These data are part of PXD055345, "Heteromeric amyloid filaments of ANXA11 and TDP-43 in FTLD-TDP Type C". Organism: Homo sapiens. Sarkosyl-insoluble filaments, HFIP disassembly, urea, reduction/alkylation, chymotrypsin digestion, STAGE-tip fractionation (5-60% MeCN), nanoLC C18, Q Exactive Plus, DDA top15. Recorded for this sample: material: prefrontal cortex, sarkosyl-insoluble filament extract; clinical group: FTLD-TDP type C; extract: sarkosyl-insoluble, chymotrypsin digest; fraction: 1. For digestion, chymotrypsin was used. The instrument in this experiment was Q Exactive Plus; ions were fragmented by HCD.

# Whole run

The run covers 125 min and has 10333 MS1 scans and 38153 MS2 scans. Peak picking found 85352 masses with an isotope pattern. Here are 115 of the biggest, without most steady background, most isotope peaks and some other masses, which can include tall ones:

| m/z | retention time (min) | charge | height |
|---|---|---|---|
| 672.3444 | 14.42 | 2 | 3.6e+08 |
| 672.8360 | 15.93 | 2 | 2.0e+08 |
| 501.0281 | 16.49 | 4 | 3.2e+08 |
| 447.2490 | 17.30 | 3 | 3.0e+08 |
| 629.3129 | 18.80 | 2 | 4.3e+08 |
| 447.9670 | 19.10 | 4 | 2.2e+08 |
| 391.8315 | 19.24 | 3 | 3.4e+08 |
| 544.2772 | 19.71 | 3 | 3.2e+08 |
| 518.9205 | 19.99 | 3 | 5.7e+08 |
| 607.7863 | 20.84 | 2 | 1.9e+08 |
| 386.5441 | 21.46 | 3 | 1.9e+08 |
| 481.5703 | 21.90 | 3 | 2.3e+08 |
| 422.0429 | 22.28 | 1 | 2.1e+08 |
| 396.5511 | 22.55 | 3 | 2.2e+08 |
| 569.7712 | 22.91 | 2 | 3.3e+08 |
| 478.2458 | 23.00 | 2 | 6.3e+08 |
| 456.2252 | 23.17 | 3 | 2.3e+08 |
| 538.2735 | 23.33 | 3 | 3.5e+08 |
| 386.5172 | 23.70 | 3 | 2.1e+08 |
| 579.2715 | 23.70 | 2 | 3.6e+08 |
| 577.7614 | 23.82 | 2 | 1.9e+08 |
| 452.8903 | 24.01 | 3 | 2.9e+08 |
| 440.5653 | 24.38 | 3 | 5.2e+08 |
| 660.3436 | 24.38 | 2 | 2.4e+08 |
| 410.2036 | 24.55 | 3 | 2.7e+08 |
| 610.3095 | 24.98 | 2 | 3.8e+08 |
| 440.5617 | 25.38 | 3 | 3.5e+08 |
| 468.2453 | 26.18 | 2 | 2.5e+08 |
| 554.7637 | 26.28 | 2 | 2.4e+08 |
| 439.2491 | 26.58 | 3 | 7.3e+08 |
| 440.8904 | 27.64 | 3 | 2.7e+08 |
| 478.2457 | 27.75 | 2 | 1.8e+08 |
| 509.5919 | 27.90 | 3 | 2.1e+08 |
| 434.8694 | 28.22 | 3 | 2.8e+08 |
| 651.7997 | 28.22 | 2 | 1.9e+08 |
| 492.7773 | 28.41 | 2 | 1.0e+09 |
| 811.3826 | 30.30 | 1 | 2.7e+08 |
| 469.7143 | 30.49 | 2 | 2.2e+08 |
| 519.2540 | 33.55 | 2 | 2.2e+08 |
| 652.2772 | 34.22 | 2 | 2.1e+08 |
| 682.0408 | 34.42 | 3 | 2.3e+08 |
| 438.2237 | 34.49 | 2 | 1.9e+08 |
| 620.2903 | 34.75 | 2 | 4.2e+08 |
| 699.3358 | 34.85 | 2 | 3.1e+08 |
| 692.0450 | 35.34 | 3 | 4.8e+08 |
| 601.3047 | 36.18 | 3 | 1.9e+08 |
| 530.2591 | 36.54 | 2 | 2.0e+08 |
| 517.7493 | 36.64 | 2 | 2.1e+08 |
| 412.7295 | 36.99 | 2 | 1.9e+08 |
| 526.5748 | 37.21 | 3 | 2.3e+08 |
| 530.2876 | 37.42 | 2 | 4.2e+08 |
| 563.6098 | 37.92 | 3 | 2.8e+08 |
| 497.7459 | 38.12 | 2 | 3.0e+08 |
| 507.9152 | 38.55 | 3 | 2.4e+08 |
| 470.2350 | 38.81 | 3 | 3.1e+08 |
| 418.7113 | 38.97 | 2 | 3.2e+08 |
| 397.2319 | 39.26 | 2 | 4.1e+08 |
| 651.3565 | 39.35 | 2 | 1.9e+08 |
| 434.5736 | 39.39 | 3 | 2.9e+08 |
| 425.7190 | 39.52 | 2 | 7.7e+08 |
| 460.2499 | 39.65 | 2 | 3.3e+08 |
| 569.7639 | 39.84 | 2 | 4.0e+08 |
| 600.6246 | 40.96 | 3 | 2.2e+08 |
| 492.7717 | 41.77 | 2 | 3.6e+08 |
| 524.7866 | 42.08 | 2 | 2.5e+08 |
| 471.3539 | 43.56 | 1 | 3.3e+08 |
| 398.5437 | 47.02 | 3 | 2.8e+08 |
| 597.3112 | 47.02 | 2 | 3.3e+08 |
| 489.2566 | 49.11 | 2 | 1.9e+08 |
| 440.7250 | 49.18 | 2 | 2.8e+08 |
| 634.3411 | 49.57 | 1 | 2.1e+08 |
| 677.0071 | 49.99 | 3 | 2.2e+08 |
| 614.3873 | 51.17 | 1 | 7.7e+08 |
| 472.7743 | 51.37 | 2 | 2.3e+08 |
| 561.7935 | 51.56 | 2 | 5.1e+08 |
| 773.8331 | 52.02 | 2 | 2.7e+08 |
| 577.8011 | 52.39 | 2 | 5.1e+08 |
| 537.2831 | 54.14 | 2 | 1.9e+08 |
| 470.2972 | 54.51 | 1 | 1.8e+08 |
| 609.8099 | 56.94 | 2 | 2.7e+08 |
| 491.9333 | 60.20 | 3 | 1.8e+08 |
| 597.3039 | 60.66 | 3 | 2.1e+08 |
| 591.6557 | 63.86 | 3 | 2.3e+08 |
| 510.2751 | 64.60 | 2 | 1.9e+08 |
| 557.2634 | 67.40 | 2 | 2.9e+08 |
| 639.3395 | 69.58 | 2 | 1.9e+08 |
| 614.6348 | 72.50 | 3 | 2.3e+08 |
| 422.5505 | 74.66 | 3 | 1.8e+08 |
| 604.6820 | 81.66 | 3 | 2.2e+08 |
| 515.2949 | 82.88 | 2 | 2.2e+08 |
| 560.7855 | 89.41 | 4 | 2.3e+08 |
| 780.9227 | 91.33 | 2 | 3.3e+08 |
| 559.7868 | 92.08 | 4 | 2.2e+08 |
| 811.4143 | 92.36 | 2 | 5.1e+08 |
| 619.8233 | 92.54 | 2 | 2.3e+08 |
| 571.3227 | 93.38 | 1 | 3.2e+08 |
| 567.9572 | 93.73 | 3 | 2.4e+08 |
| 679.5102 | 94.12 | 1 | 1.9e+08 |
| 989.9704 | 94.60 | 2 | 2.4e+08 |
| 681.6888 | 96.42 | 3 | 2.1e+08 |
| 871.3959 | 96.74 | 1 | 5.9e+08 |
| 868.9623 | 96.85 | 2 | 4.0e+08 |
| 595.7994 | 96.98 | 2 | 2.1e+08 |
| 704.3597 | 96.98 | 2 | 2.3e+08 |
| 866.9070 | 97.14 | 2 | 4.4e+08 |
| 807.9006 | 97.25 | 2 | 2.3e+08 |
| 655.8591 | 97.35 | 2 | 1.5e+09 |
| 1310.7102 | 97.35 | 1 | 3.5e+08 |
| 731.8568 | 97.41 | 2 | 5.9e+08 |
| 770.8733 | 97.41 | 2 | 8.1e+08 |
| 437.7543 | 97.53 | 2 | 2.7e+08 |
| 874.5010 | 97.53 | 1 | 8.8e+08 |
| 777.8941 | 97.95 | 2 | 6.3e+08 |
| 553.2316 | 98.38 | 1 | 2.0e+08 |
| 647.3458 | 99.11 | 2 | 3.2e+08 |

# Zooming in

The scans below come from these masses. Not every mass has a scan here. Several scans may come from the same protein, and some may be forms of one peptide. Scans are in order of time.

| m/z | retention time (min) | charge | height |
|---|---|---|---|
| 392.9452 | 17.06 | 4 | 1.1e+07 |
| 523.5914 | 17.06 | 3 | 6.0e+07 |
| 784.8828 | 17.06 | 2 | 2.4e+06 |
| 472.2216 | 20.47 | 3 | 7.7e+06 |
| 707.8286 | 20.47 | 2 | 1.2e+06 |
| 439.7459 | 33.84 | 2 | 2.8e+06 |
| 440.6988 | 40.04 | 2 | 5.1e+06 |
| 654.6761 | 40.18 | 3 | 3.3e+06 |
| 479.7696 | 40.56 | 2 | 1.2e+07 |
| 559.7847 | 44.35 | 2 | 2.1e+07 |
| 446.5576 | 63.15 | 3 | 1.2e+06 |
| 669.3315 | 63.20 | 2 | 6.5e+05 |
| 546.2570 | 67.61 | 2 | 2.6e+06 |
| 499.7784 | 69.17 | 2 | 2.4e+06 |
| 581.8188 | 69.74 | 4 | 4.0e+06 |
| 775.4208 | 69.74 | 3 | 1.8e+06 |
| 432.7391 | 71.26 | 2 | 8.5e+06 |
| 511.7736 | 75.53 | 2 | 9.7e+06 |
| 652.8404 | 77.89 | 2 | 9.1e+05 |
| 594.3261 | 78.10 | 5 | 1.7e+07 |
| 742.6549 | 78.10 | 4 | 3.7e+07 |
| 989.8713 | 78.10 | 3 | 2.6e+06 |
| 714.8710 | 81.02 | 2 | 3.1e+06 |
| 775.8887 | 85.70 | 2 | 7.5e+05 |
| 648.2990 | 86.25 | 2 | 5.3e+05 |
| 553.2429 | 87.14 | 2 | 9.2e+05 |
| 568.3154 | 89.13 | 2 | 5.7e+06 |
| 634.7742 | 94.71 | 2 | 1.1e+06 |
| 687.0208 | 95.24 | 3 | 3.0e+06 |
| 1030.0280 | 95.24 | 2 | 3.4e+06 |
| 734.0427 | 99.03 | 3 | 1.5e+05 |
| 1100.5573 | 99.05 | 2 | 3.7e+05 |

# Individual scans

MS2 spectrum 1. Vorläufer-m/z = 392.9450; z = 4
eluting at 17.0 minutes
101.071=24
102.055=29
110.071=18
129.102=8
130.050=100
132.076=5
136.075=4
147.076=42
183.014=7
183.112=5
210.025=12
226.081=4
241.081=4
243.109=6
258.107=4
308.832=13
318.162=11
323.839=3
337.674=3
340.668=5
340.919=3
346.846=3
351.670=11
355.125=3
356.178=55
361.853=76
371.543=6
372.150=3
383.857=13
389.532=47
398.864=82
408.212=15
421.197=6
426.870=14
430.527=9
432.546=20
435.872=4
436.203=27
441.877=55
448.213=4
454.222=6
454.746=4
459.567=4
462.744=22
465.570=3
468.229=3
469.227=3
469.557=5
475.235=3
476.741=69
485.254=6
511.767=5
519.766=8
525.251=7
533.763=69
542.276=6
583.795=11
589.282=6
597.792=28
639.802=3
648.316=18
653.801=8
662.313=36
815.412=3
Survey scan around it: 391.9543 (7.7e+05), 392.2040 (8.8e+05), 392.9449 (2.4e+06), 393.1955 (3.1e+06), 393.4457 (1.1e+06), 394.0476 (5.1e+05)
Leading candidate: RRMEELHNQEVQ
Probability: 0.90
Not ruled out: n/a
From: Non-POU domain-containing octamer-binding protein (NONO, Q15233)
Fragment assignments: immonium Q 101.071 | immonium E 102.055 | immonium H 110.071 | y1-NH3+ 130.050 | y1+ 147.076 | internal NQ 243.109 | internal QE 258.107 | b7+++ 318.162 | b5++ 351.670 | b8+++ 356.178 | internal NQE 372.150 | b9+++ 398.864 | b6++ 408.212 | b10+++ 441.877 | b7-NH3++ 468.229 | b7++ 476.741 | b8-NH3++ 525.251 | b8++ 533.763 | b9-NH3++ 589.282 | b9++ 597.792 | b10-NH3++ 653.801 | b10++ 662.313 | b6+ 815.412

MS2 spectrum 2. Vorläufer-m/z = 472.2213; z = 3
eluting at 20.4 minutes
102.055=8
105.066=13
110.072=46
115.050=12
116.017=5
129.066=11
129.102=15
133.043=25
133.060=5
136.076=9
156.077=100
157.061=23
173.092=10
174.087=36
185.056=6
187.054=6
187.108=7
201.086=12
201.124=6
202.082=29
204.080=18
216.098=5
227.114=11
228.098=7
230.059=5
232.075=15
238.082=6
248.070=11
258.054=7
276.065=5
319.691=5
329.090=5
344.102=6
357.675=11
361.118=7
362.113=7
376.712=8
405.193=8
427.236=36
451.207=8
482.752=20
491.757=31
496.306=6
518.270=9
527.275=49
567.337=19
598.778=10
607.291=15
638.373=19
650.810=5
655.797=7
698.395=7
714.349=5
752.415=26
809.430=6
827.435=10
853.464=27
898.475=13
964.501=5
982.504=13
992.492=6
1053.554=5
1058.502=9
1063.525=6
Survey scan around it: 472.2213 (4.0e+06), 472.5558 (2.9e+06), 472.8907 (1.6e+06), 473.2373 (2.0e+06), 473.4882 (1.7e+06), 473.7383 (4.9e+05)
Leading candidate: NSC(cam)AETNAARLAH
Probability: 0.99
Not ruled out: n/a
From: Carnitine O-acetyltransferase (CRAT, P43155)
Fragment assignments: immonium E 102.055 | immonium H 110.072 | immonium C(cam) 133.043 | y1+ 156.077 | internal AE-CO 173.092 | a2+ 174.087 | b2-NH3+ 185.056 | internal AE 201.086 | b2+ 202.082 | internal C(cam)A-CO 204.080 | internal TN 216.098 | y2+ 227.114 | internal SC(cam)-H2O 230.059 | internal C(cam)A 232.075 | internal SC(cam) 248.070 | y6++ 319.691 | b3-H2O+ 344.102 | internal C(cam)AE 361.118 | b3+ 362.113 | y7++ 376.712 | y11+++ 405.193 | y8++ 427.236 | y9-H2O++ 482.752 | y9++ 491.757 | y10-H2O++ 518.270 | y10++ 527.275 | y5+ 567.337 | y11-NH3++ 598.778 | y11++ 607.291 | y6+ 638.373 | y12++ 650.810 | y7+ 752.415 | y8+ 853.464 | y9-H2O+ 964.501 | y9+ 982.504

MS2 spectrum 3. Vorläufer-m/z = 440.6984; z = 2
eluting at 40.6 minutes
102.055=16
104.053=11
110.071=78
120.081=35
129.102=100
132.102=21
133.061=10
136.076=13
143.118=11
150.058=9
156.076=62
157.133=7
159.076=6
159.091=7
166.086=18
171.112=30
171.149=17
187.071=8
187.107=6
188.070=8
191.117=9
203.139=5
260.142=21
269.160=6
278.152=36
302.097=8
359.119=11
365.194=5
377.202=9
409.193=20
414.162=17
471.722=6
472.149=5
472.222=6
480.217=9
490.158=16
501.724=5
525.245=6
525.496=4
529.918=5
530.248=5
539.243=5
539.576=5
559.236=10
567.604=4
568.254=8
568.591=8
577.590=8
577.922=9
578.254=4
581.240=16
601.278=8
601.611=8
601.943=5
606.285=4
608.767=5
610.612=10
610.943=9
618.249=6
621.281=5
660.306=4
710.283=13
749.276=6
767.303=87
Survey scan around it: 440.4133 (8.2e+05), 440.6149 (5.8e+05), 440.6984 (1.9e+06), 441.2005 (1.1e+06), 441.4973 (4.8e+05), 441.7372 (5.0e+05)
Leading candidate: IGEGDMKM
Probability: 0.99
Not ruled out: n/a
From: Acyl-coenzyme A thioesterase 8 (ACOT8, O14734)
Fragment assignments: immonium E 102.055 | immonium M 104.053 | a2+ 143.118 | y1+ 150.058 | b2+ 171.112 | y2-H2O+ 260.142 | y2+ 278.152 | internal EGD 302.097 | internal GEGD 359.119 | y3+ 409.193 | y5+ 581.240 | y6+ 710.283 | y7+ 767.303

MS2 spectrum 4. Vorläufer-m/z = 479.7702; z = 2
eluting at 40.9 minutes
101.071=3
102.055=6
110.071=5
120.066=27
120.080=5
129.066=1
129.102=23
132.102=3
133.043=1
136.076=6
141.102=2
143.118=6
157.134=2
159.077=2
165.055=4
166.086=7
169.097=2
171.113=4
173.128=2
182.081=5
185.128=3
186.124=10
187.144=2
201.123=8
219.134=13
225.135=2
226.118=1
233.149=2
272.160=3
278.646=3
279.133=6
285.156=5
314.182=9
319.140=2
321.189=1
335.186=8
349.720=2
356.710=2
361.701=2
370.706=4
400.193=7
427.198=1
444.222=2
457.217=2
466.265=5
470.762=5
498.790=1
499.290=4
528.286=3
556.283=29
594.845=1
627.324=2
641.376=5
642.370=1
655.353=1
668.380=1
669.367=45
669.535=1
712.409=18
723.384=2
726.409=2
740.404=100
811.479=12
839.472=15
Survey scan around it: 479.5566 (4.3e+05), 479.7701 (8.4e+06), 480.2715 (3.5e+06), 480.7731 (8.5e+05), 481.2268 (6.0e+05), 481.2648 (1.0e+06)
Leading candidate: RQDGVLAVT
Probability: 0.99
Not ruled out: n/a
From: Acyl-coenzyme A thioesterase 8 (ACOT8, O14734)
Fragment assignments: immonium Q 101.071 | y1-H2O+ 102.055 | y1+ 120.066 | internal AV-CO 143.118 | internal LA-CO 157.134 | internal AV 171.113 | internal LA 185.128 | y2-H2O+ 201.123 | y2+ 219.134 | y3-H2O+ 272.160 | b5++ 278.646 | b6++ 335.186 | b7-H2O++ 361.701 | b7++ 370.706 | b3+ 400.193 | b4+ 457.217 | parent-H2O++ 470.762 | a5+ 528.286 | b5+ 556.283 | a6+ 641.376 | b6+ 669.367 | a7+ 712.409 | b7-NH3+ 723.384 | b7+ 740.404 | a8+ 811.479 | b8+ 839.472

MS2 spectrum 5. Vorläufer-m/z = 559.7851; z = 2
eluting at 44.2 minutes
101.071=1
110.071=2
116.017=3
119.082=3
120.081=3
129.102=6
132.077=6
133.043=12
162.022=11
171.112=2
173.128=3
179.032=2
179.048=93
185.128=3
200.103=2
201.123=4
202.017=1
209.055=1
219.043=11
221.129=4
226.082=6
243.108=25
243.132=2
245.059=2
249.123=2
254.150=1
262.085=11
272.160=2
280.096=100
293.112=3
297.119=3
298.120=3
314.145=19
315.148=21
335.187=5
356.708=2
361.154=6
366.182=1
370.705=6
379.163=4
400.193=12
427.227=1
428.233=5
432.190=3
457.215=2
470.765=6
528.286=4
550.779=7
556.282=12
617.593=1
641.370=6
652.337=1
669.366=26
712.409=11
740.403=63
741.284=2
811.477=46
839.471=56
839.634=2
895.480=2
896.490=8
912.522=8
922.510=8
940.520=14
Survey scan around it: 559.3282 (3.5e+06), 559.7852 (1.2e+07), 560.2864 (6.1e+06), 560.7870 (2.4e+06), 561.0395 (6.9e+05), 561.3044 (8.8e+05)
Against scan 4, this peptide measures about 160.03 Da heavier. Recurring here: scan 4's b3+, b4+, b5+, b6+, b6++, b7+, b7++ and b8+. Shifted by that mass: that scan's y1+ to 280.096 (y2+ here), y2+ to 379.163 (y3+ here).
Leading candidate: RQDGVLAVTC(cam)
Probability: 0.99
Not ruled out: n/a
From: Acyl-coenzyme A thioesterase 8 (ACOT8, O14734)
Fragment assignments: immonium Q 101.071 | immonium C(cam) 133.043 | internal AV 171.112 | internal VT-CO 173.128 | y1+ 179.048 | internal LA 185.128 | internal VT 201.123 | internal AVT-H2O 254.150 | y2-H2O+ 262.085 | internal AVT 272.160 | y2+ 280.096 | b6++ 335.187 | y3-H2O+ 361.154 | b7++ 370.705 | y3+ 379.163 | b3+ 400.193 | y4-H2O+ 432.190 | b4+ 457.215 | b9++ 470.765 | a5+ 528.286 | parent-H2O++ 550.779 | b5+ 556.282 | a6+ 641.370 | b6-NH3+ 652.337 | b6+ 669.366 | a7+ 712.409 | b7+ 740.403 | a8+ 811.477 | b8+ 839.471 | a9+ 912.522 | b9-H2O+ 922.510 | b9+ 940.520

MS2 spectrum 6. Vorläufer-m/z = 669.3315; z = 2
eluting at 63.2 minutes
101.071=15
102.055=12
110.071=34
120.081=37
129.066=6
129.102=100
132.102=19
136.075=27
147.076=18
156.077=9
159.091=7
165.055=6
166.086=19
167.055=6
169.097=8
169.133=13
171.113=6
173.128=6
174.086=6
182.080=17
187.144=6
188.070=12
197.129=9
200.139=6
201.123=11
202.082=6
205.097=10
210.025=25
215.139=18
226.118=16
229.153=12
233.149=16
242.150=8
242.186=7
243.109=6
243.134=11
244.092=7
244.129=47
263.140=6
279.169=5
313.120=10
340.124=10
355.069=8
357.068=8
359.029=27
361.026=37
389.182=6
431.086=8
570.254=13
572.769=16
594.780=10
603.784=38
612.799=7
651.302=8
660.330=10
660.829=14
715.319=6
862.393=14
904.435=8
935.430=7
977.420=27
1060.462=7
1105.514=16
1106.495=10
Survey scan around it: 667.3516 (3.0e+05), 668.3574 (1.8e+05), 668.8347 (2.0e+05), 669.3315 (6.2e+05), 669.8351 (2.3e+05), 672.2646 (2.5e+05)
Leading candidate: NSGNRWFDKTL
Probability: 0.95
Not ruled out: n/a
From: Carnitine O-acetyltransferase (CRAT, P43155)
Fragment assignments: immonium F 120.081 | y1+ 132.102 | immonium W 159.091 | a2+ 174.086 | b2+ 202.082 | y2-H2O+ 215.139 | y2+ 233.149 | b10-H2O++ 594.780 | b10++ 603.784 | parent-H2O++ 660.330 | parent-H2O++ isotope 660.829 | b6+ 715.319 | b7+ 862.393 | b8+ 977.420 | b9+ 1105.514

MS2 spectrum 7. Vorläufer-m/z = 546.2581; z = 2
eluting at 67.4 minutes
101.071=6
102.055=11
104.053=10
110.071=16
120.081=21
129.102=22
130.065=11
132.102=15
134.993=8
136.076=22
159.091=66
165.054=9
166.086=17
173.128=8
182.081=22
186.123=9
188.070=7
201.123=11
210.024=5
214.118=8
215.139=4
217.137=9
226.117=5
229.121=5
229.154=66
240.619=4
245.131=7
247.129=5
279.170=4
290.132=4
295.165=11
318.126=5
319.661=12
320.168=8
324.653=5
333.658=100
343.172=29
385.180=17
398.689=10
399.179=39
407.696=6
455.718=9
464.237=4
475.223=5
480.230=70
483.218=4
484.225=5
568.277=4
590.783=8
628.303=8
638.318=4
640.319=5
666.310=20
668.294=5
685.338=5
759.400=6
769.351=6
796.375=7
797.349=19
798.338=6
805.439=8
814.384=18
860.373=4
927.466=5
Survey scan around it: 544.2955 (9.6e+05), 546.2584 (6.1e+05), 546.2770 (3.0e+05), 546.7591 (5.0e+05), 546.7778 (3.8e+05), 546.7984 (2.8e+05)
Leading candidate: RADHWMLY
Probability: 0.99
Not ruled out: n/a
From: Acyl-coenzyme A thioesterase 8 (ACOT8, O14734)
Fragment assignments: immonium M 104.053 | immonium H 110.071 | immonium Y 136.076 | immonium W 159.091 | y1+ 182.081 | internal ML-CO 217.137 | b4++ 240.619 | internal ML 245.131 | internal WM-CO 290.132 | y2+ 295.165 | internal WM 318.126 | b5-H2O++ 324.653 | b5++ 333.658 | b3+ 343.172 | b6++ 399.179 | b7++ 455.718 | b4+ 480.230 | a5+ 638.318 | b5+ 666.310 | a6+ 769.351 | b6+ 797.349

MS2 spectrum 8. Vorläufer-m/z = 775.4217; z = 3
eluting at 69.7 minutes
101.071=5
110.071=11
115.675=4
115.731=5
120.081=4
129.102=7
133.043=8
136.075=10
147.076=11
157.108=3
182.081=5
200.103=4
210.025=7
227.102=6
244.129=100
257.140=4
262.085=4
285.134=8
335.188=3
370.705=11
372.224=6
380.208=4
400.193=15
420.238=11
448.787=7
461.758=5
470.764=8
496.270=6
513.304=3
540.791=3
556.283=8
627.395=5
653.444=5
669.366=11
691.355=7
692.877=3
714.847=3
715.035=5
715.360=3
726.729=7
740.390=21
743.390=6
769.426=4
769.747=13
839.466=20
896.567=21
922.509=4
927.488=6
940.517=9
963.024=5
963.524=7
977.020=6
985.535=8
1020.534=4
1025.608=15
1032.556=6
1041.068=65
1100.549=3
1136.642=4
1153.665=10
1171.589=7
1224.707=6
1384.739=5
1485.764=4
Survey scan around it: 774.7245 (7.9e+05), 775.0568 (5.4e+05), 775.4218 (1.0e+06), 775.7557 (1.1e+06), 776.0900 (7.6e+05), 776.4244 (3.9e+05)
Compared with scan 5, the neutral mass is about 1205.69 Da heavier. Recurring here: that scan's b3+, b5+, b6+, b6++, b7++, b8+, b9+ and b9++. Moved by the same mass: scan 5's y1+ to 1384.739 (y12+ here), y2+ to 1485.764 (y13+ here).
Leading candidate: RQDGVLAVTC(cam)AQEGVIRVKPQ
Probability: 0.99
Not ruled out: n/a
From: Acyl-coenzyme A thioesterase 8 (ACOT8, O14734)
Fragment assignments: immonium Q 101.071 | immonium C(cam) 133.043 | y1+ 147.076 | internal AQ 200.103 | y2-NH3+ 227.102 | y2+ 244.129 | internal TC(cam) 262.085 | b6++ 335.188 | b7++ 370.705 | y3+ 372.224 | b3+ 400.193 | b8++ 420.238 | y8++ 448.787 | b9-H2O++ 461.758 | b9++ 470.764 | y9++ 513.304 | b5+ 556.283 | y5+ 627.395 | b6+ 669.366 | y12++ 692.877 | b13++ 714.847 | y13++ 743.390 | parent-H2O+++ 769.426 | parent-NH3+++ 769.747 | b8+ 839.466 | y8+ 896.567 | b9-H2O+ 922.509 | b17++ 927.488 | b9+ 940.517 | y18++ 963.024 | y18++ isotope 963.524 | b18++ 977.020 | y19++ 1020.534 | y9+ 1025.608 | b19-NH3++ 1032.556 | b19++ 1041.068 | b10+ 1100.549 | y10-NH3+ 1136.642 | y10+ 1153.665 | b11+ 1171.589 | y11+ 1224.707 | y12+ 1384.739 | y13+ 1485.764

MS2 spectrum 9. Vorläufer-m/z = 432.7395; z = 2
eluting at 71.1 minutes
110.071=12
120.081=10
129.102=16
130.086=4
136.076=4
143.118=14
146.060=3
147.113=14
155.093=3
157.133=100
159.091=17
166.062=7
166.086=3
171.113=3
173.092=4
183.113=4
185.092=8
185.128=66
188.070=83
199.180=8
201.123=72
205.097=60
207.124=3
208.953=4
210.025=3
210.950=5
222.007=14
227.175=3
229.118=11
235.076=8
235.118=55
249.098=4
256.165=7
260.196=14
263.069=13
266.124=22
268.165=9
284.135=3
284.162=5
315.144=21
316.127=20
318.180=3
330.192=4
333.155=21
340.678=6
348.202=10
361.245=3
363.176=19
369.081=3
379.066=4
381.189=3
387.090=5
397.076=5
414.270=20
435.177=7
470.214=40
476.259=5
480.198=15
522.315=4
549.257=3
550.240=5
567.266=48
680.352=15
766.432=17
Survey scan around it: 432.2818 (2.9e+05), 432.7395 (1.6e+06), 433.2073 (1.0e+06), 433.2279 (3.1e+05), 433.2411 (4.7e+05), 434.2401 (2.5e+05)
Leading candidate: ALLPHQW
Probability: 0.99
Not ruled out: n/a
From: Acyl-coenzyme A thioesterase 8 (ACOT8, O14734)
Fragment assignments: immonium H 110.071 | a2+ 157.133 | immonium W 159.091 | b2+ 185.128 | internal LL-CO 199.180 | y1+ 205.097 | internal PH-CO 207.124 | internal LL 227.175 | internal PH 235.118 | internal HQ 266.124 | y4++ 284.135 | y2-H2O+ 315.144 | y2-NH3+ 316.127 | y2+ 333.155 | y5++ 340.678 | internal LPH 348.202 | internal PHQ 363.176 | y3+ 470.214 | internal LPHQ 476.259 | y4-H2O+ 549.257 | y4-NH3+ 550.240 | y4+ 567.266 | y5+ 680.352

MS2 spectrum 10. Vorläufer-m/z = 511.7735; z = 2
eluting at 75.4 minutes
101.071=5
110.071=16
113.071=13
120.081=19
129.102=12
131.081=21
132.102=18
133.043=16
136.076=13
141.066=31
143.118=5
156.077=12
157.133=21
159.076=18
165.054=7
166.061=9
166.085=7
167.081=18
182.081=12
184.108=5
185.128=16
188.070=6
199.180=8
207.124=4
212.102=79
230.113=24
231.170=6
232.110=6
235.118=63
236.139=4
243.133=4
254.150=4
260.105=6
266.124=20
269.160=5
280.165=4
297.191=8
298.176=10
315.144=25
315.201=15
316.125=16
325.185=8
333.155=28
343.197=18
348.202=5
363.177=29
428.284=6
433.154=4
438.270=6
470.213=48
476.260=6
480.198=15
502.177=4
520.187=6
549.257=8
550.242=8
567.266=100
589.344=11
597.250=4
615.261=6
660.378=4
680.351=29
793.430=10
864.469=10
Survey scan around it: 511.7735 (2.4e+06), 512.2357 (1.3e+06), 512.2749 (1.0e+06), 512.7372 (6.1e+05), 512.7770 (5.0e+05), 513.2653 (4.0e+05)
Relative to scan 9, this peptide measures about 158.07 Da heavier. Recurring here: scan 9's y2+, y3+, y4+ and y5+. Moved by the same mass: that scan's b2+ to 343.197 (b4+ here).
Leading candidate: GTALLPHQW
Probability: 0.99
Not ruled out: n/a
From: Acyl-coenzyme A thioesterase 8 (ACOT8, O14734)
Fragment assignments: immonium Q 101.071 | immonium H 110.071 | a2+ 131.081 | b2-H2O+ 141.066 | internal AL-CO 157.133 | b2+ 159.076 | internal AL 185.128 | internal PH-CO 207.124 | b3-H2O+ 212.102 | b3+ 230.113 | internal PH 235.118 | internal HQ 266.124 | y2-H2O+ 315.144 | a4+ 315.201 | y2-NH3+ 316.125 | b4-H2O+ 325.185 | y2+ 333.155 | b4+ 343.197 | internal LPH 348.202 | internal PHQ 363.177 | b5-H2O+ 438.270 | y3+ 470.213 | internal LPHQ 476.260 | y4-H2O+ 549.257 | y4-NH3+ 550.242 | y4+ 567.266 | y5+ 680.351 | y6+ 793.430 | y7+ 864.469

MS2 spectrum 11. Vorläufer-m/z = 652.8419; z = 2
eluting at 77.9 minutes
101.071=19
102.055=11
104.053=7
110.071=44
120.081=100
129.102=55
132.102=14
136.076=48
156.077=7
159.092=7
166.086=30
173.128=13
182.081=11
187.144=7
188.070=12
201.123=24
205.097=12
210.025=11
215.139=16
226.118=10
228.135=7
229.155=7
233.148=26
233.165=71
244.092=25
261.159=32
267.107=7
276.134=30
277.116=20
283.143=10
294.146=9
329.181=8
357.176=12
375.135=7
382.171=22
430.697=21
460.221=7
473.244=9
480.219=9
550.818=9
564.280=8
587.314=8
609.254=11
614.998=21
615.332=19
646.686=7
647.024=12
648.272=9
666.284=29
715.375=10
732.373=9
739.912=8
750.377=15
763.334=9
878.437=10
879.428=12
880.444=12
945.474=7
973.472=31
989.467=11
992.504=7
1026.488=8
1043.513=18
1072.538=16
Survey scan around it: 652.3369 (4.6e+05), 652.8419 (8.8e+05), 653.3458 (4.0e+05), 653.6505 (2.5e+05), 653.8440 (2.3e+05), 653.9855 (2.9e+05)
Leading candidate: EHAAAEGPPIVTL
Probability: 0.90
Not ruled out: n/a
From: Carnitine O-acetyltransferase (CRAT, P43155)
Fragment assignments: a1+ 102.055 | immonium H 110.071 | y1+ 132.102 | y2-H2O+ 215.139 | y2+ 233.148 | b2+ 267.107 | b8++ 382.171 | b9++ 430.697 | b5+ 480.219 | b6+ 609.254 | b7-H2O+ 648.272 | b7+ 666.284 | b8+ 763.334 | a10+ 945.474 | b10+ 973.472 | b11+ 1072.538

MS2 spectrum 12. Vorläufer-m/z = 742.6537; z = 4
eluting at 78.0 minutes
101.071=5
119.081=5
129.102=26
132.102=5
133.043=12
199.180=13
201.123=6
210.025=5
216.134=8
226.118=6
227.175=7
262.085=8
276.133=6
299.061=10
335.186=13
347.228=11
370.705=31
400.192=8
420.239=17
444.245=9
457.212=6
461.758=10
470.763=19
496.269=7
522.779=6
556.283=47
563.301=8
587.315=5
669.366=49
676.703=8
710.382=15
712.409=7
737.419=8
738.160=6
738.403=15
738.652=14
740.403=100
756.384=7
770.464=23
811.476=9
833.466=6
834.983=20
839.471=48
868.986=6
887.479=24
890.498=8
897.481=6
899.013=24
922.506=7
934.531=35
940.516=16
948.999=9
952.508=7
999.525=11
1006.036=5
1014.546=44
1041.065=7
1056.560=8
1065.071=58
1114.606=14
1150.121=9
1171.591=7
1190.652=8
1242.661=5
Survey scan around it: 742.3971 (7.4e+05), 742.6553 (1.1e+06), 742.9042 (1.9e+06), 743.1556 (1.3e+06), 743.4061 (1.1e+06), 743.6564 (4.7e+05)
Compared with scan 8, this peptide measures about 643.34 Da heavier. Shared peaks include that scan's b6++, b7++, b8+, b8++, b9+, b9++, b11+ and b19++. Shifted by that mass, divided by the ion's charge: scan 8's y2+ to 887.479 (y8+ here), y8++ to 770.464 (y14++ here), y9++ to 834.983 (y15++ here), y12++ to 1014.546 (y18++ here), y13++ to 1065.071 (y19++ here).
Leading candidate: RQDGVLAVTC(cam)AQEGVIRVKPQVSESKL
Probability: 0.99
Not ruled out: n/a
From: Acyl-coenzyme A thioesterase 8 (ACOT8, O14734)
Fragment assignments: immonium Q 101.071 | y1+ 132.102 | immonium C(cam) 133.043 | internal VT 201.123 | internal SK 216.134 | internal PQ 226.118 | internal TC(cam) 262.085 | b6++ 335.186 | y3+ 347.228 | b7++ 370.705 | b3+ 400.192 | b8++ 420.239 | y8++ 444.245 | b4+ 457.212 | b9-H2O++ 461.758 | b9++ 470.763 | b5+ 556.283 | y5+ 563.301 | b6+ 669.366 | y18+++ 676.703 | y19+++ 710.382 | a7+ 712.409 | parent-H2O++++ 738.160 | parent-NH3++++ 738.403 | parent-NH3++++ isotope 738.652 | b7+ 740.403 | y14++ 770.464 | a8+ 811.476 | y15++ 834.983 | b8+ 839.471 | y8+ 887.479 | y16-NH3++ 890.498 | y16++ 899.013 | b9-H2O+ 922.506 | y17++ 934.531 | b9+ 940.516 | y18-NH3++ 1006.036 | y18++ 1014.546 | b19++ 1041.065 | y19-NH3++ 1056.560 | y19++ 1065.071 | y20++ 1114.606 | y21++ 1150.121 | b11+ 1171.591

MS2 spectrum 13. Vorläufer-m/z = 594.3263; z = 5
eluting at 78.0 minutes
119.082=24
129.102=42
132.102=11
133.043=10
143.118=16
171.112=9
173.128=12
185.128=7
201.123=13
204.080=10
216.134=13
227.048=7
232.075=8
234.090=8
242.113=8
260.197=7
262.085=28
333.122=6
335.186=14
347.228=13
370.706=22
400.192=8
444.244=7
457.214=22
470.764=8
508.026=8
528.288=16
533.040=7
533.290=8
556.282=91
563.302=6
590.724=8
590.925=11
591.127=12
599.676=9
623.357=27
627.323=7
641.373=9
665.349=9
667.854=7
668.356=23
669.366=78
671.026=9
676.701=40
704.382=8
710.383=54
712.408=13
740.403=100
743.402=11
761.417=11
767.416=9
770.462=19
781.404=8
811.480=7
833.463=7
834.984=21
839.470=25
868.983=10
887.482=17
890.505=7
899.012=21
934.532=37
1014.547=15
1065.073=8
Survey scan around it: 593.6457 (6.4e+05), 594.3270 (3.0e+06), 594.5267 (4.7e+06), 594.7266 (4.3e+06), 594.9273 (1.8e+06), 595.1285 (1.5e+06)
Same neutral mass as scan 12, at another charge and at about the same time. Recurring here: that scan's y14++, y15++, y16++, y17++, y18++, y18+++, y19++ and y19+++.
Leading candidate: RQDGVLAVTC(cam)AQEGVIRVKPQVSESKL
Probability: 0.99
Not ruled out: n/a
From: Acyl-coenzyme A thioesterase 8 (ACOT8, O14734)
Fragment assignments: y1+ 132.102 | immonium C(cam) 133.043 | internal AV-CO 143.118 | internal AV 171.112 | internal VT-CO 173.128 | internal LA 185.128 | internal VT 201.123 | internal C(cam)A-CO 204.080 | internal SK 216.134 | internal C(cam)A 232.075 | internal TC(cam)-CO 234.090 | y2+ 260.197 | internal TC(cam) 262.085 | internal TC(cam)A 333.122 | b6++ 335.186 | y3+ 347.228 | b7++ 370.706 | b3+ 400.192 | y8++ 444.244 | b4+ 457.214 | b9++ 470.764 | a5+ 528.288 | b5+ 556.282 | y5+ 563.302 | parent-H2O^5 590.724 | parent-NH3^5 590.925 | parent-NH3^5 isotope 591.127 | y16+++ 599.676 | y17+++ 623.357 | a6+ 641.373 | b6+ 669.366 | y18+++ 676.701 | y19+++ 710.383 | a7+ 712.408 | b7+ 740.403 | y20+++ 743.402 | y14++ 770.462 | a8+ 811.480 | y15++ 834.984 | b8+ 839.470 | y8+ 887.482 | y16-NH3++ 890.505 | y16++ 899.012 | y17++ 934.532 | y18++ 1014.547 | y19++ 1065.073

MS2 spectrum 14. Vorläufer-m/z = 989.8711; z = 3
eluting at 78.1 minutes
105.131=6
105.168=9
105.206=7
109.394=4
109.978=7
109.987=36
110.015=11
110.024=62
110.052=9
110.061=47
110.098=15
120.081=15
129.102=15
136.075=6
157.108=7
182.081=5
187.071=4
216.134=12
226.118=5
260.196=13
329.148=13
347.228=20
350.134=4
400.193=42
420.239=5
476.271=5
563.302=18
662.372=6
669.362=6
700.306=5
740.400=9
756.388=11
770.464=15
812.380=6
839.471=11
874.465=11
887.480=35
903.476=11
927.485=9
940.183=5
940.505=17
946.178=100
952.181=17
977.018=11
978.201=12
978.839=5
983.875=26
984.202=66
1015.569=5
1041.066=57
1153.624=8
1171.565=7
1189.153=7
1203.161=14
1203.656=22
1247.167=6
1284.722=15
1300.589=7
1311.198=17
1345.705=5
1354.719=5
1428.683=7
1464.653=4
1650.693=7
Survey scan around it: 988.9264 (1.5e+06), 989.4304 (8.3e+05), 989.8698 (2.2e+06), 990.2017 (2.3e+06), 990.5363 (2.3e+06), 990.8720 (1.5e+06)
Same neutral mass as scan 13, at another charge and at about the same time. Recurring here: scan 13's b6+, b7+, b8+, y2+, y3+, y5+, y8+ and y14++.
Leading candidate: RQDGVLAVTC(cam)AQEGVIRVKPQVSESKL
Probability: 0.99
Not ruled out: n/a
From: Acyl-coenzyme A thioesterase 8 (ACOT8, O14734)
Fragment assignments: internal EG 187.071 | internal SK 216.134 | internal PQ 226.118 | y2+ 260.196 | y3+ 347.228 | b3+ 400.193 | b8++ 420.239 | y4+ 476.271 | y5+ 563.302 | y6+ 662.372 | b6+ 669.362 | b7+ 740.400 | y14++ 770.464 | b8+ 839.471 | y8+ 887.480 | b17++ 927.485 | b18++ 977.018 | parent-H2O+++ 983.875 | parent-NH3+++ 984.202 | y9+ 1015.569 | b19++ 1041.066 | b21++ 1153.624 | b22++ 1203.161 | b22++ isotope 1203.656 | y24++ 1284.722 | b24++ 1311.198 | b25-H2O++ 1345.705 | b25++ 1354.719 | b13+ 1428.683

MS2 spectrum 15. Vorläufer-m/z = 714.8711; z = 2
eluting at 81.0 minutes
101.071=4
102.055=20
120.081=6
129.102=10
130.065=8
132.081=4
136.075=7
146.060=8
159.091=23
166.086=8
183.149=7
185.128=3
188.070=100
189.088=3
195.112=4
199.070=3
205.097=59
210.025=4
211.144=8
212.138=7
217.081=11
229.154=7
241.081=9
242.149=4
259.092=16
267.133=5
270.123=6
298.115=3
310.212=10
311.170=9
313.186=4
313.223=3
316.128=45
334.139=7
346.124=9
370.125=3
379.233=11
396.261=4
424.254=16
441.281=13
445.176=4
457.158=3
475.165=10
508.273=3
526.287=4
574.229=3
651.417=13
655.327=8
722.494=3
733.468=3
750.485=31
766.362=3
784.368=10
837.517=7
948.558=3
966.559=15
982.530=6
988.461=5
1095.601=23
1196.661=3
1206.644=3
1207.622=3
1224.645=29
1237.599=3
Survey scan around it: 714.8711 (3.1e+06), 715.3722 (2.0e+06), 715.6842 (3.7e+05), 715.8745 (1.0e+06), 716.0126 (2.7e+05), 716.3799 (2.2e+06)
Leading candidate: KALQPIVSEEEW
Probability: 0.99
Not ruled out: n/a
From: Carnitine O-acetyltransferase (CRAT, P43155)
Fragment assignments: immonium Q 101.071 | immonium E 102.055 | immonium W 159.091 | internal PI-CO 183.149 | internal AL 185.128 | internal SE-CO 189.088 | internal SE-H2O 199.070 | y1+ 205.097 | internal PI 211.144 | internal SE 217.081 | internal EE-H2O 241.081 | internal LQ 242.149 | internal EE 259.092 | internal PIV 310.212 | internal ALQ 313.186 | b3+ 313.223 | y2-H2O+ 316.128 | y2+ 334.139 | internal SEE 346.124 | b4-NH3+ 424.254 | b4+ 441.281 | internal SEEE 475.165 | internal PIVSE 526.287 | b6+ 651.417 | internal PIVSEE 655.327 | a7+ 722.494 | b7+ 750.485 | b8+ 837.517 | b9-H2O+ 948.558 | b9+ 966.559 | y8+ 988.461 | b10+ 1095.601 | b11-H2O+ 1206.644 | b11-NH3+ 1207.622 | b11+ 1224.645

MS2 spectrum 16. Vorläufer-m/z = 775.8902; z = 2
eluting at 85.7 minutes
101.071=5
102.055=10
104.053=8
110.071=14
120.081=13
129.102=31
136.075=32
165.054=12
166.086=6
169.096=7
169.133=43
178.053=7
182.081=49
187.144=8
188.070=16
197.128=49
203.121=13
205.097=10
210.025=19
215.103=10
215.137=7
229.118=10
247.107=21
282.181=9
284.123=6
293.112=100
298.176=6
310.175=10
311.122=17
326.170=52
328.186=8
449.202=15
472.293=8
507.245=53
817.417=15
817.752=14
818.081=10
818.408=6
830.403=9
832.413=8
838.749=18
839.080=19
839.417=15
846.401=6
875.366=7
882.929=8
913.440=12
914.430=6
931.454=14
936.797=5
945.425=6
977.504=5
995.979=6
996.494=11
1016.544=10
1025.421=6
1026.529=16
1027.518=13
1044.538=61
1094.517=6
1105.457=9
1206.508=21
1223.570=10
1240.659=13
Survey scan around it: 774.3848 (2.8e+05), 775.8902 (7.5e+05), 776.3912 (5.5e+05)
Leading candidate: KVMIDNETLPVEY
Probability: 0.99
Not ruled out: n/a
From: Carnitine O-acetyltransferase (CRAT, P43155)
Fragment assignments: immonium E 102.055 | immonium M 104.053 | immonium Y 136.075 | y1+ 182.081 | y2-H2O+ 293.112 | y2+ 311.122 | internal PVE 326.170 | b4+ 472.293 | y4+ 507.245 | b7+ 830.403 | y7-H2O+ 832.413 | b8-H2O+ 913.440 | b8-NH3+ 914.430 | b8+ 931.454 | a9+ 1016.544 | b9-H2O+ 1026.529 | b9-NH3+ 1027.518 | b9+ 1044.538 | b11+ 1240.659

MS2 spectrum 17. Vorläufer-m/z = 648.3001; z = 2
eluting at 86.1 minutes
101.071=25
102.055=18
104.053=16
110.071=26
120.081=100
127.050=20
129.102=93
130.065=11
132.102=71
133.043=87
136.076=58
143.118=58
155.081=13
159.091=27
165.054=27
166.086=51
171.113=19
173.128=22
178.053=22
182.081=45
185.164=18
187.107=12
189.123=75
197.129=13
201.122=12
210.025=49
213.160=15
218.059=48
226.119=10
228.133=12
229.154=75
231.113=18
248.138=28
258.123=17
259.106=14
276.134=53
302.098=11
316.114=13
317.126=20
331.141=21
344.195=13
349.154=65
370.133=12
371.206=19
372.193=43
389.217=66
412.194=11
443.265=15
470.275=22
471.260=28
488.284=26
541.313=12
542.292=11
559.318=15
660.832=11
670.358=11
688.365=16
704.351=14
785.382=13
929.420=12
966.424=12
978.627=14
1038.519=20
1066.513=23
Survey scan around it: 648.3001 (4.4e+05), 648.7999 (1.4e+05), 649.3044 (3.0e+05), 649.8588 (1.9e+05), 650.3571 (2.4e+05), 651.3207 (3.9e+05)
Leading candidate: QFIVAEDGSC(cam)GL
Probability: 0.99
Not ruled out: n/a
From: Carnitine O-acetyltransferase (CRAT, P43155)
Fragment assignments: a1+ 101.071 | immonium E 102.055 | immonium F 120.081 | y1+ 132.102 | immonium C(cam) 133.043 | y2-H2O+ 171.113 | internal IV-CO 185.164 | y2+ 189.123 | internal IV 213.160 | internal C(cam)G 218.059 | a2+ 248.138 | b2-H2O+ 258.123 | b2-NH3+ 259.106 | b2+ 276.134 | internal EDG 302.098 | internal AED 316.114 | y3-H2O+ 331.141 | y3+ 349.154 | b3-H2O+ 371.206 | b3-NH3+ 372.193 | b3+ 389.217 | b4-H2O+ 470.275 | b4-NH3+ 471.260 | b4+ 488.284 | b5-H2O+ 541.313 | b5-NH3+ 542.292 | b5+ 559.318 | b6-H2O+ 670.358 | b6+ 688.365 | b7-H2O+ 785.382

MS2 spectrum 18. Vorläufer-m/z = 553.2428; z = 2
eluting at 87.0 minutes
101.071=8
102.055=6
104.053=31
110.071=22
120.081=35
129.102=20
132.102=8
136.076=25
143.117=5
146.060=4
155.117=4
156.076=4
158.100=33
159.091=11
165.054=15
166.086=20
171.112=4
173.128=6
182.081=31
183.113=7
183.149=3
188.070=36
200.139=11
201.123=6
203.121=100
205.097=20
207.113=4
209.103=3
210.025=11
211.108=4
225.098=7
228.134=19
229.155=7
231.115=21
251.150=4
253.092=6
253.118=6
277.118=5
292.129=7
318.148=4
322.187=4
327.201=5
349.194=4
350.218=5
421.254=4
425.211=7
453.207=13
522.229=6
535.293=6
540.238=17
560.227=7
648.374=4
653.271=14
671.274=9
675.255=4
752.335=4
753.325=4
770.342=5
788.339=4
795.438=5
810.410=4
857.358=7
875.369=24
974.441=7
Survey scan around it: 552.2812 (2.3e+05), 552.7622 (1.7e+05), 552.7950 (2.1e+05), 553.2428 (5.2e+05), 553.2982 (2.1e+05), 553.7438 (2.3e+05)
Leading candidate: MVSLDHSMW
Probability: 0.99
Not ruled out: n/a
From: Acyl-coenzyme A thioesterase 8 (ACOT8, O14734)
Fragment assignments: immonium M 104.053 | immonium H 110.071 | immonium W 159.091 | a2+ 203.121 | y1+ 205.097 | b2+ 231.115 | b3+ 318.148 | internal SLDH 453.207 | y4+ 560.227 | y5+ 675.255 | b7-H2O+ 752.335 | b7+ 770.342 | y6+ 788.339 | y7-H2O+ 857.358 | y7+ 875.369 | y8+ 974.441

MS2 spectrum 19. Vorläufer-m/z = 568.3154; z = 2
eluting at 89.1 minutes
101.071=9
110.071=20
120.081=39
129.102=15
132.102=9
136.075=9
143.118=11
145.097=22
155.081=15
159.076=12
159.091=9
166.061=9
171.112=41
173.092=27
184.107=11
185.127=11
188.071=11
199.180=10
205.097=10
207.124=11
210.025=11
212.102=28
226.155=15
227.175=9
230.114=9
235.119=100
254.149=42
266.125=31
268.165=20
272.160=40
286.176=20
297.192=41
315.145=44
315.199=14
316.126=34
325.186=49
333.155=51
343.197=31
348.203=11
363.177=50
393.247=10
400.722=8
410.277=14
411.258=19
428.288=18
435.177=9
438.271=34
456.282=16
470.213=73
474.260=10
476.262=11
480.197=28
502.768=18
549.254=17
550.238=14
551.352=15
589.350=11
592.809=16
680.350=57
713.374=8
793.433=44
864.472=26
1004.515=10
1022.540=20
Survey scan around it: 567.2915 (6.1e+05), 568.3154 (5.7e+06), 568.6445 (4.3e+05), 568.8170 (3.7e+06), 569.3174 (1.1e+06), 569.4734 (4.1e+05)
Compared with scan 10, the neutral mass is about 113.08 Da heavier. Recurring here: that scan's y2+, y3+, y5+, y6+ and y7+. Moved by the same mass: scan 10's b2+ to 272.160 (b3+ here), b3+ to 343.197 (b4+ here), b4+ to 456.282 (b5+ here).
Leading candidate: LGTALLPHQW
Probability: 0.99
Not ruled out: n/a
From: Acyl-coenzyme A thioesterase 8 (ACOT8, O14734)
Fragment assignments: immonium Q 101.071 | immonium H 110.071 | a2+ 143.118 | internal TA-CO 145.097 | internal TA-H2O 155.081 | internal GT 159.076 | immonium W 159.091 | b2+ 171.112 | internal TA 173.092 | internal AL 185.127 | internal LL-CO 199.180 | y1+ 205.097 | internal PH-CO 207.124 | internal GTA-H2O 212.102 | internal LL 227.175 | internal GTA 230.114 | internal PH 235.119 | b3-H2O+ 254.149 | internal HQ 266.125 | internal TAL-H2O 268.165 | b3+ 272.160 | internal TAL 286.176 | y2-H2O+ 315.145 | a4+ 315.199 | y2-NH3+ 316.126 | b4-H2O+ 325.186 | y2+ 333.155 | b4+ 343.197 | internal LPH 348.203 | internal PHQ 363.177 | a5+ 428.288 | b5-H2O+ 438.271 | b5+ 456.282 | y3+ 470.213 | y8-H2O++ 474.260 | internal LPHQ 476.262 | y9-H2O++ 502.768 | y4-H2O+ 549.254 | y4-NH3+ 550.238 | b6-H2O+ 551.352 | y5+ 680.350 | y6+ 793.433 | y7+ 864.472 | y9+ 1022.540

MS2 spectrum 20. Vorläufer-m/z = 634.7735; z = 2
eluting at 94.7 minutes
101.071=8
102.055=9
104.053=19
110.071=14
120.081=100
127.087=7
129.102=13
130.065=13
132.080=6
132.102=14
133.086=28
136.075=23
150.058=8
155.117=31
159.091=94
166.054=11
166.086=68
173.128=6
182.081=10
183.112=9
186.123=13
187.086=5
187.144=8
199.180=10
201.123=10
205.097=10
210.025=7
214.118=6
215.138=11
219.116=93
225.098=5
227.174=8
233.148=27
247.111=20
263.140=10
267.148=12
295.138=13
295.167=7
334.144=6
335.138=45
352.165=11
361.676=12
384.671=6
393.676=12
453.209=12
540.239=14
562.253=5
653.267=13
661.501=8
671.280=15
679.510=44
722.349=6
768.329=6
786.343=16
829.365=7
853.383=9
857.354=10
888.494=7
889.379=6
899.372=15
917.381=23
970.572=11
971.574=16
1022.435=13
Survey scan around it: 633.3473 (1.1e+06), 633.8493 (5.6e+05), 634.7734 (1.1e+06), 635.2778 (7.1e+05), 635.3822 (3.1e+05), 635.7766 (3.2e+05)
Leading candidate: M(ox)VSLDHSMWF
Probability: 0.99
Not ruled out: n/a
From: Acyl-coenzyme A thioesterase 8 (ACOT8, O14734)
Fragment assignments: immonium M 104.053 | immonium H 110.071 | immonium F 120.081 | immonium W 159.091 | y1+ 166.086 | internal SL-CO 173.128 | b2-CH4SO+ 183.112 | internal SL 201.123 | a2+ 219.116 | internal HS 225.098 | b2+ 247.111 | b3+ 334.144 | y2+ 352.165 | b7-H2O++ 384.671 | b7++ 393.676 | internal SLDH 453.209 | b5+ 562.253 | b7-CH4SO+ 722.349 | b7-H2O+ 768.329 | b7+ 786.343 | b8-CH4SO+ 853.383 | b8-H2O+ 899.372 | b8+ 917.381 | y8+ 1022.435

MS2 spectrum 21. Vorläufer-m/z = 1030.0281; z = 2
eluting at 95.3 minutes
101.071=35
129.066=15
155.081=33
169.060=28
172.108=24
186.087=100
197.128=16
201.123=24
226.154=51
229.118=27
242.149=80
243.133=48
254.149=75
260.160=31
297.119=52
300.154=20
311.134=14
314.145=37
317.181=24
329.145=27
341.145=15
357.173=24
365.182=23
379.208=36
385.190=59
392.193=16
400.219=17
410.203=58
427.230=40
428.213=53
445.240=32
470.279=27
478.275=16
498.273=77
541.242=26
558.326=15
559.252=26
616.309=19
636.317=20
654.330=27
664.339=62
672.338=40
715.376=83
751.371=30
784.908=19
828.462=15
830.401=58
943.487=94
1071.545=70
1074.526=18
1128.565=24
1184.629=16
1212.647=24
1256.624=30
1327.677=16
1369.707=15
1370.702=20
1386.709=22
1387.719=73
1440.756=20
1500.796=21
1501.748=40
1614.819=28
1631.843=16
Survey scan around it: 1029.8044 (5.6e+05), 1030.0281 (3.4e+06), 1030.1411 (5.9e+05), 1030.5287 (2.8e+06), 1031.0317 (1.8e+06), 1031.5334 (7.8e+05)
Leading candidate: SSPGVMLPKQDFVDLQGQL
Probability: 0.99
Not ruled out: n/a
From: Carnitine O-acetyltransferase (CRAT, P43155)
Fragment assignments: immonium Q 101.071 | y2-H2O+ 242.149 | y2-NH3+ 243.133 | internal PGV 254.149 | y2+ 260.160 | y3-NH3+ 300.154 | b4-H2O+ 311.134 | internal QGQ 314.145 | y3+ 317.181 | b4+ 329.145 | internal PGVM 385.190 | a5+ 400.219 | b5-H2O+ 410.203 | y4-H2O+ 427.230 | b5+ 428.213 | y4+ 445.240 | internal MLPK 470.279 | internal PGVML 498.273 | b6-H2O+ 541.242 | y5+ 558.326 | b6+ 559.252 | internal PKQDF 616.309 | b7-H2O+ 654.330 | b7+ 672.338 | internal PKQDFV 715.376 | b14++ 751.371 | y12-NH3+ 1370.702 | b13+ 1386.709 | y12+ 1387.719 | y13+ 1500.796 | b15+ 1614.819 | y14+ 1631.843

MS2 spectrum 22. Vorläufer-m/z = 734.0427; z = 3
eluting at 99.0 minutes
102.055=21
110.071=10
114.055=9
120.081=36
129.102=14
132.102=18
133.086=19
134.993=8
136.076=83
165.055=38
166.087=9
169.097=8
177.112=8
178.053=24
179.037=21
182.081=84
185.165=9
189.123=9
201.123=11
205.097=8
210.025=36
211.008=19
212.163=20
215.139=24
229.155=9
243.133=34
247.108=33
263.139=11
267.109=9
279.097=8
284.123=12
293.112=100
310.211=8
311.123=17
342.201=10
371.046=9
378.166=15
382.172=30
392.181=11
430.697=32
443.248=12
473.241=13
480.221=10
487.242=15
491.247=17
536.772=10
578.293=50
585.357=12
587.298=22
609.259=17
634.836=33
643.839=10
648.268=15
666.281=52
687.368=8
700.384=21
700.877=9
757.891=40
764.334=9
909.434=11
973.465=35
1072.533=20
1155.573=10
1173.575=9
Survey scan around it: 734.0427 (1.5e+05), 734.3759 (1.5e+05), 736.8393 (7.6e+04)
Compared with scan 11, the neutral mass is about 895.44 Da heavier. Recurring here: that scan's b2+, b5+, b6+, b7+, b8++, b9++, b10+ and b11+.
Leading candidate: EHAAAEGPPIVTLLDYVIEY
Probability: 0.99
Not ruled out: n/a
From: Carnitine O-acetyltransferase (CRAT, P43155)
Fragment assignments: a1+ 102.055 | immonium H 110.071 | immonium Y 136.076 | y1+ 182.081 | internal VT 201.123 | b4++ 205.097 | internal TL 215.139 | internal IE 243.133 | internal YV 263.139 | b2+ 267.109 | internal DY 279.097 | internal EGP 284.123 | y2-H2O+ 293.112 | internal PIV 310.211 | y2+ 311.123 | internal LLD 342.201 | internal DYV 378.166 | b8++ 382.172 | internal LDY 392.181 | b9++ 430.697 | internal TLLD 443.248 | b5+ 480.221 | b10++ 487.242 | internal LDYV 491.247 | b11++ 536.772 | b12-H2O++ 578.293 | b12++ 587.298 | b6+ 609.259 | b13-H2O++ 634.836 | b13++ 643.839 | b7-H2O+ 648.268 | b7+ 666.281 | b14++ 700.384 | b15++ 757.891 | b10+ 973.465 | b11+ 1072.533 | b12-H2O+ 1155.573 | b12+ 1173.575

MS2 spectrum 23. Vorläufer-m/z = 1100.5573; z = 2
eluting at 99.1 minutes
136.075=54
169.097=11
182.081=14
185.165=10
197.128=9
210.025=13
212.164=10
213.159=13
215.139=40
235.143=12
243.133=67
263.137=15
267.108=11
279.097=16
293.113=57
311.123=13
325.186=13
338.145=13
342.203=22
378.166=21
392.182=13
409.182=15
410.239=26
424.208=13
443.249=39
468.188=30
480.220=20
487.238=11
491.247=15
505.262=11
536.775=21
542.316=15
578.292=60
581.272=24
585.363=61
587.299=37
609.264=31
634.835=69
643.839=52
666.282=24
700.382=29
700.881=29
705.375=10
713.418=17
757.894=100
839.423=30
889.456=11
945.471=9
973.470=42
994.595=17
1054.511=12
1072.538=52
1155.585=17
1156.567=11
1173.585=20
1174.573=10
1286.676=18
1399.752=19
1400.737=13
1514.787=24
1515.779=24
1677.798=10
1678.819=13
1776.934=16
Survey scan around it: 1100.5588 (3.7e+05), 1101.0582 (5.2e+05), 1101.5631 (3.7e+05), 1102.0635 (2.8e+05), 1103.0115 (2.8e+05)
Same neutral mass as scan 22, in a different charge state and at about the same time. Recurring here: scan 22's b11++, b12+, b12++, b13++, b14++, b15++, y1+ and y2+.
Leading candidate: EHAAAEGPPIVTLLDYVIEY
Probability: 0.98
Not ruled out: n/a
From: Carnitine O-acetyltransferase (CRAT, P43155)
Fragment assignments: immonium Y 136.075 | y1+ 182.081 | internal IV-CO 185.165 | internal TL-H2O 197.128 | internal IV 213.159 | internal TL 215.139 | internal YV-CO 235.143 | internal IE 243.133 | internal YV 263.137 | b2+ 267.108 | internal DY 279.097 | y2-H2O+ 293.113 | y2+ 311.123 | b3+ 338.145 | internal LLD 342.203 | internal DYV 378.166 | internal LDY 392.182 | b4+ 409.182 | y3+ 424.208 | internal TLLD 443.249 | b5+ 480.220 | b10++ 487.238 | internal LDYV 491.247 | y4-H2O+ 505.262 | b11++ 536.775 | b12-H2O++ 578.292 | b12++ 587.299 | b6+ 609.264 | b13-H2O++ 634.835 | b13++ 643.839 | b7+ 666.282 | b14++ 700.382 | b14++ isotope 700.881 | b15++ 757.894 | b16++ 839.423 | a10+ 945.471 | b10+ 973.470 | b11+ 1072.538 | b12-H2O+ 1155.585 | b12+ 1173.585 | b13+ 1286.676 | b14+ 1399.752 | b15+ 1514.787 | b15+ isotope 1515.779 | b17+ 1776.934

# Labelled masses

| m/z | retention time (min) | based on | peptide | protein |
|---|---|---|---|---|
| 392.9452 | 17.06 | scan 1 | RRMEELHNQEVQ | NONO |
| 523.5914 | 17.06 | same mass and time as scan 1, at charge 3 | RRMEELHNQEVQ | NONO |
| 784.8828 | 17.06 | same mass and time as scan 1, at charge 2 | RRMEELHNQEVQ | NONO |
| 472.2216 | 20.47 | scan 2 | NSC(cam)AETNAARLAH | CRAT |
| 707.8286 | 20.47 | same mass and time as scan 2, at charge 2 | NSC(cam)AETNAARLAH | CRAT |
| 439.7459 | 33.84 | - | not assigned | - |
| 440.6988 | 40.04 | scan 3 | IGEGDMKM | ACOT8 |
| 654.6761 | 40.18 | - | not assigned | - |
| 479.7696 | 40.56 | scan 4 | RQDGVLAVT | ACOT8 |
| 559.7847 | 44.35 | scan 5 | RQDGVLAVTC(cam) | ACOT8 |
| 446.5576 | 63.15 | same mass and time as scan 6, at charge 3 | NSGNRWFDKTL | CRAT |
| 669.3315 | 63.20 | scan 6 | NSGNRWFDKTL | CRAT |
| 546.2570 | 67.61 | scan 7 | RADHWMLY | ACOT8 |
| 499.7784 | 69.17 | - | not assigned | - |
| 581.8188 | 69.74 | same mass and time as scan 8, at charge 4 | RQDGVLAVTC(cam)AQEGVIRVKPQ | ACOT8 |
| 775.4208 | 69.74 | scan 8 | RQDGVLAVTC(cam)AQEGVIRVKPQ | ACOT8 |
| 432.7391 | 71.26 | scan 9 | ALLPHQW | ACOT8 |
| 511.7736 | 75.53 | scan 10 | GTALLPHQW | ACOT8 |
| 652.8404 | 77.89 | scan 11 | EHAAAEGPPIVTL | CRAT |
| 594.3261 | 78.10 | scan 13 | RQDGVLAVTC(cam)AQEGVIRVKPQVSESKL | ACOT8 |
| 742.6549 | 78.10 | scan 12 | RQDGVLAVTC(cam)AQEGVIRVKPQVSESKL | ACOT8 |
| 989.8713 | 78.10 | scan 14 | RQDGVLAVTC(cam)AQEGVIRVKPQVSESKL | ACOT8 |
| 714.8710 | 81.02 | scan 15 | KALQPIVSEEEW | CRAT |
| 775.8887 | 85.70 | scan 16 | KVMIDNETLPVEY | CRAT |
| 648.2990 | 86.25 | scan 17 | QFIVAEDGSC(cam)GL | CRAT |
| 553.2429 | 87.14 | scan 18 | MVSLDHSMW | ACOT8 |
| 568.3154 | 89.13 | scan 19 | LGTALLPHQW | ACOT8 |
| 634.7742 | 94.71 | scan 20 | M(ox)VSLDHSMWF | ACOT8 |
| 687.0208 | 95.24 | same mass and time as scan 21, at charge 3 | SSPGVMLPKQDFVDLQGQL | CRAT |
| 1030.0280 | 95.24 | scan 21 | SSPGVMLPKQDFVDLQGQL | CRAT |
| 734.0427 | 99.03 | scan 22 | EHAAAEGPPIVTLLDYVIEY | CRAT |
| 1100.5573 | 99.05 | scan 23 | EHAAAEGPPIVTLLDYVIEY | CRAT |

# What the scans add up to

- Scans 2, 6, 11, 15, 16, 17, 21, 22 and 23: 8 peptides of Carnitine O-acetyltransferase (CRAT, P43155). These scans cover residues 52-63, 118-136, 150-162, 317-339, 342-361 and 593-605 of its 626 residues.
- Scans 3, 4, 5, 7, 8, 9, 10, 12, 13, 14, 18, 19 and 20: 11 peptides of Acyl-coenzyme A thioesterase 8 (ACOT8, O14734). These scans cover residues 215-222, 236-245, 252-261, 266-273 and 293-319 of its 319 residues.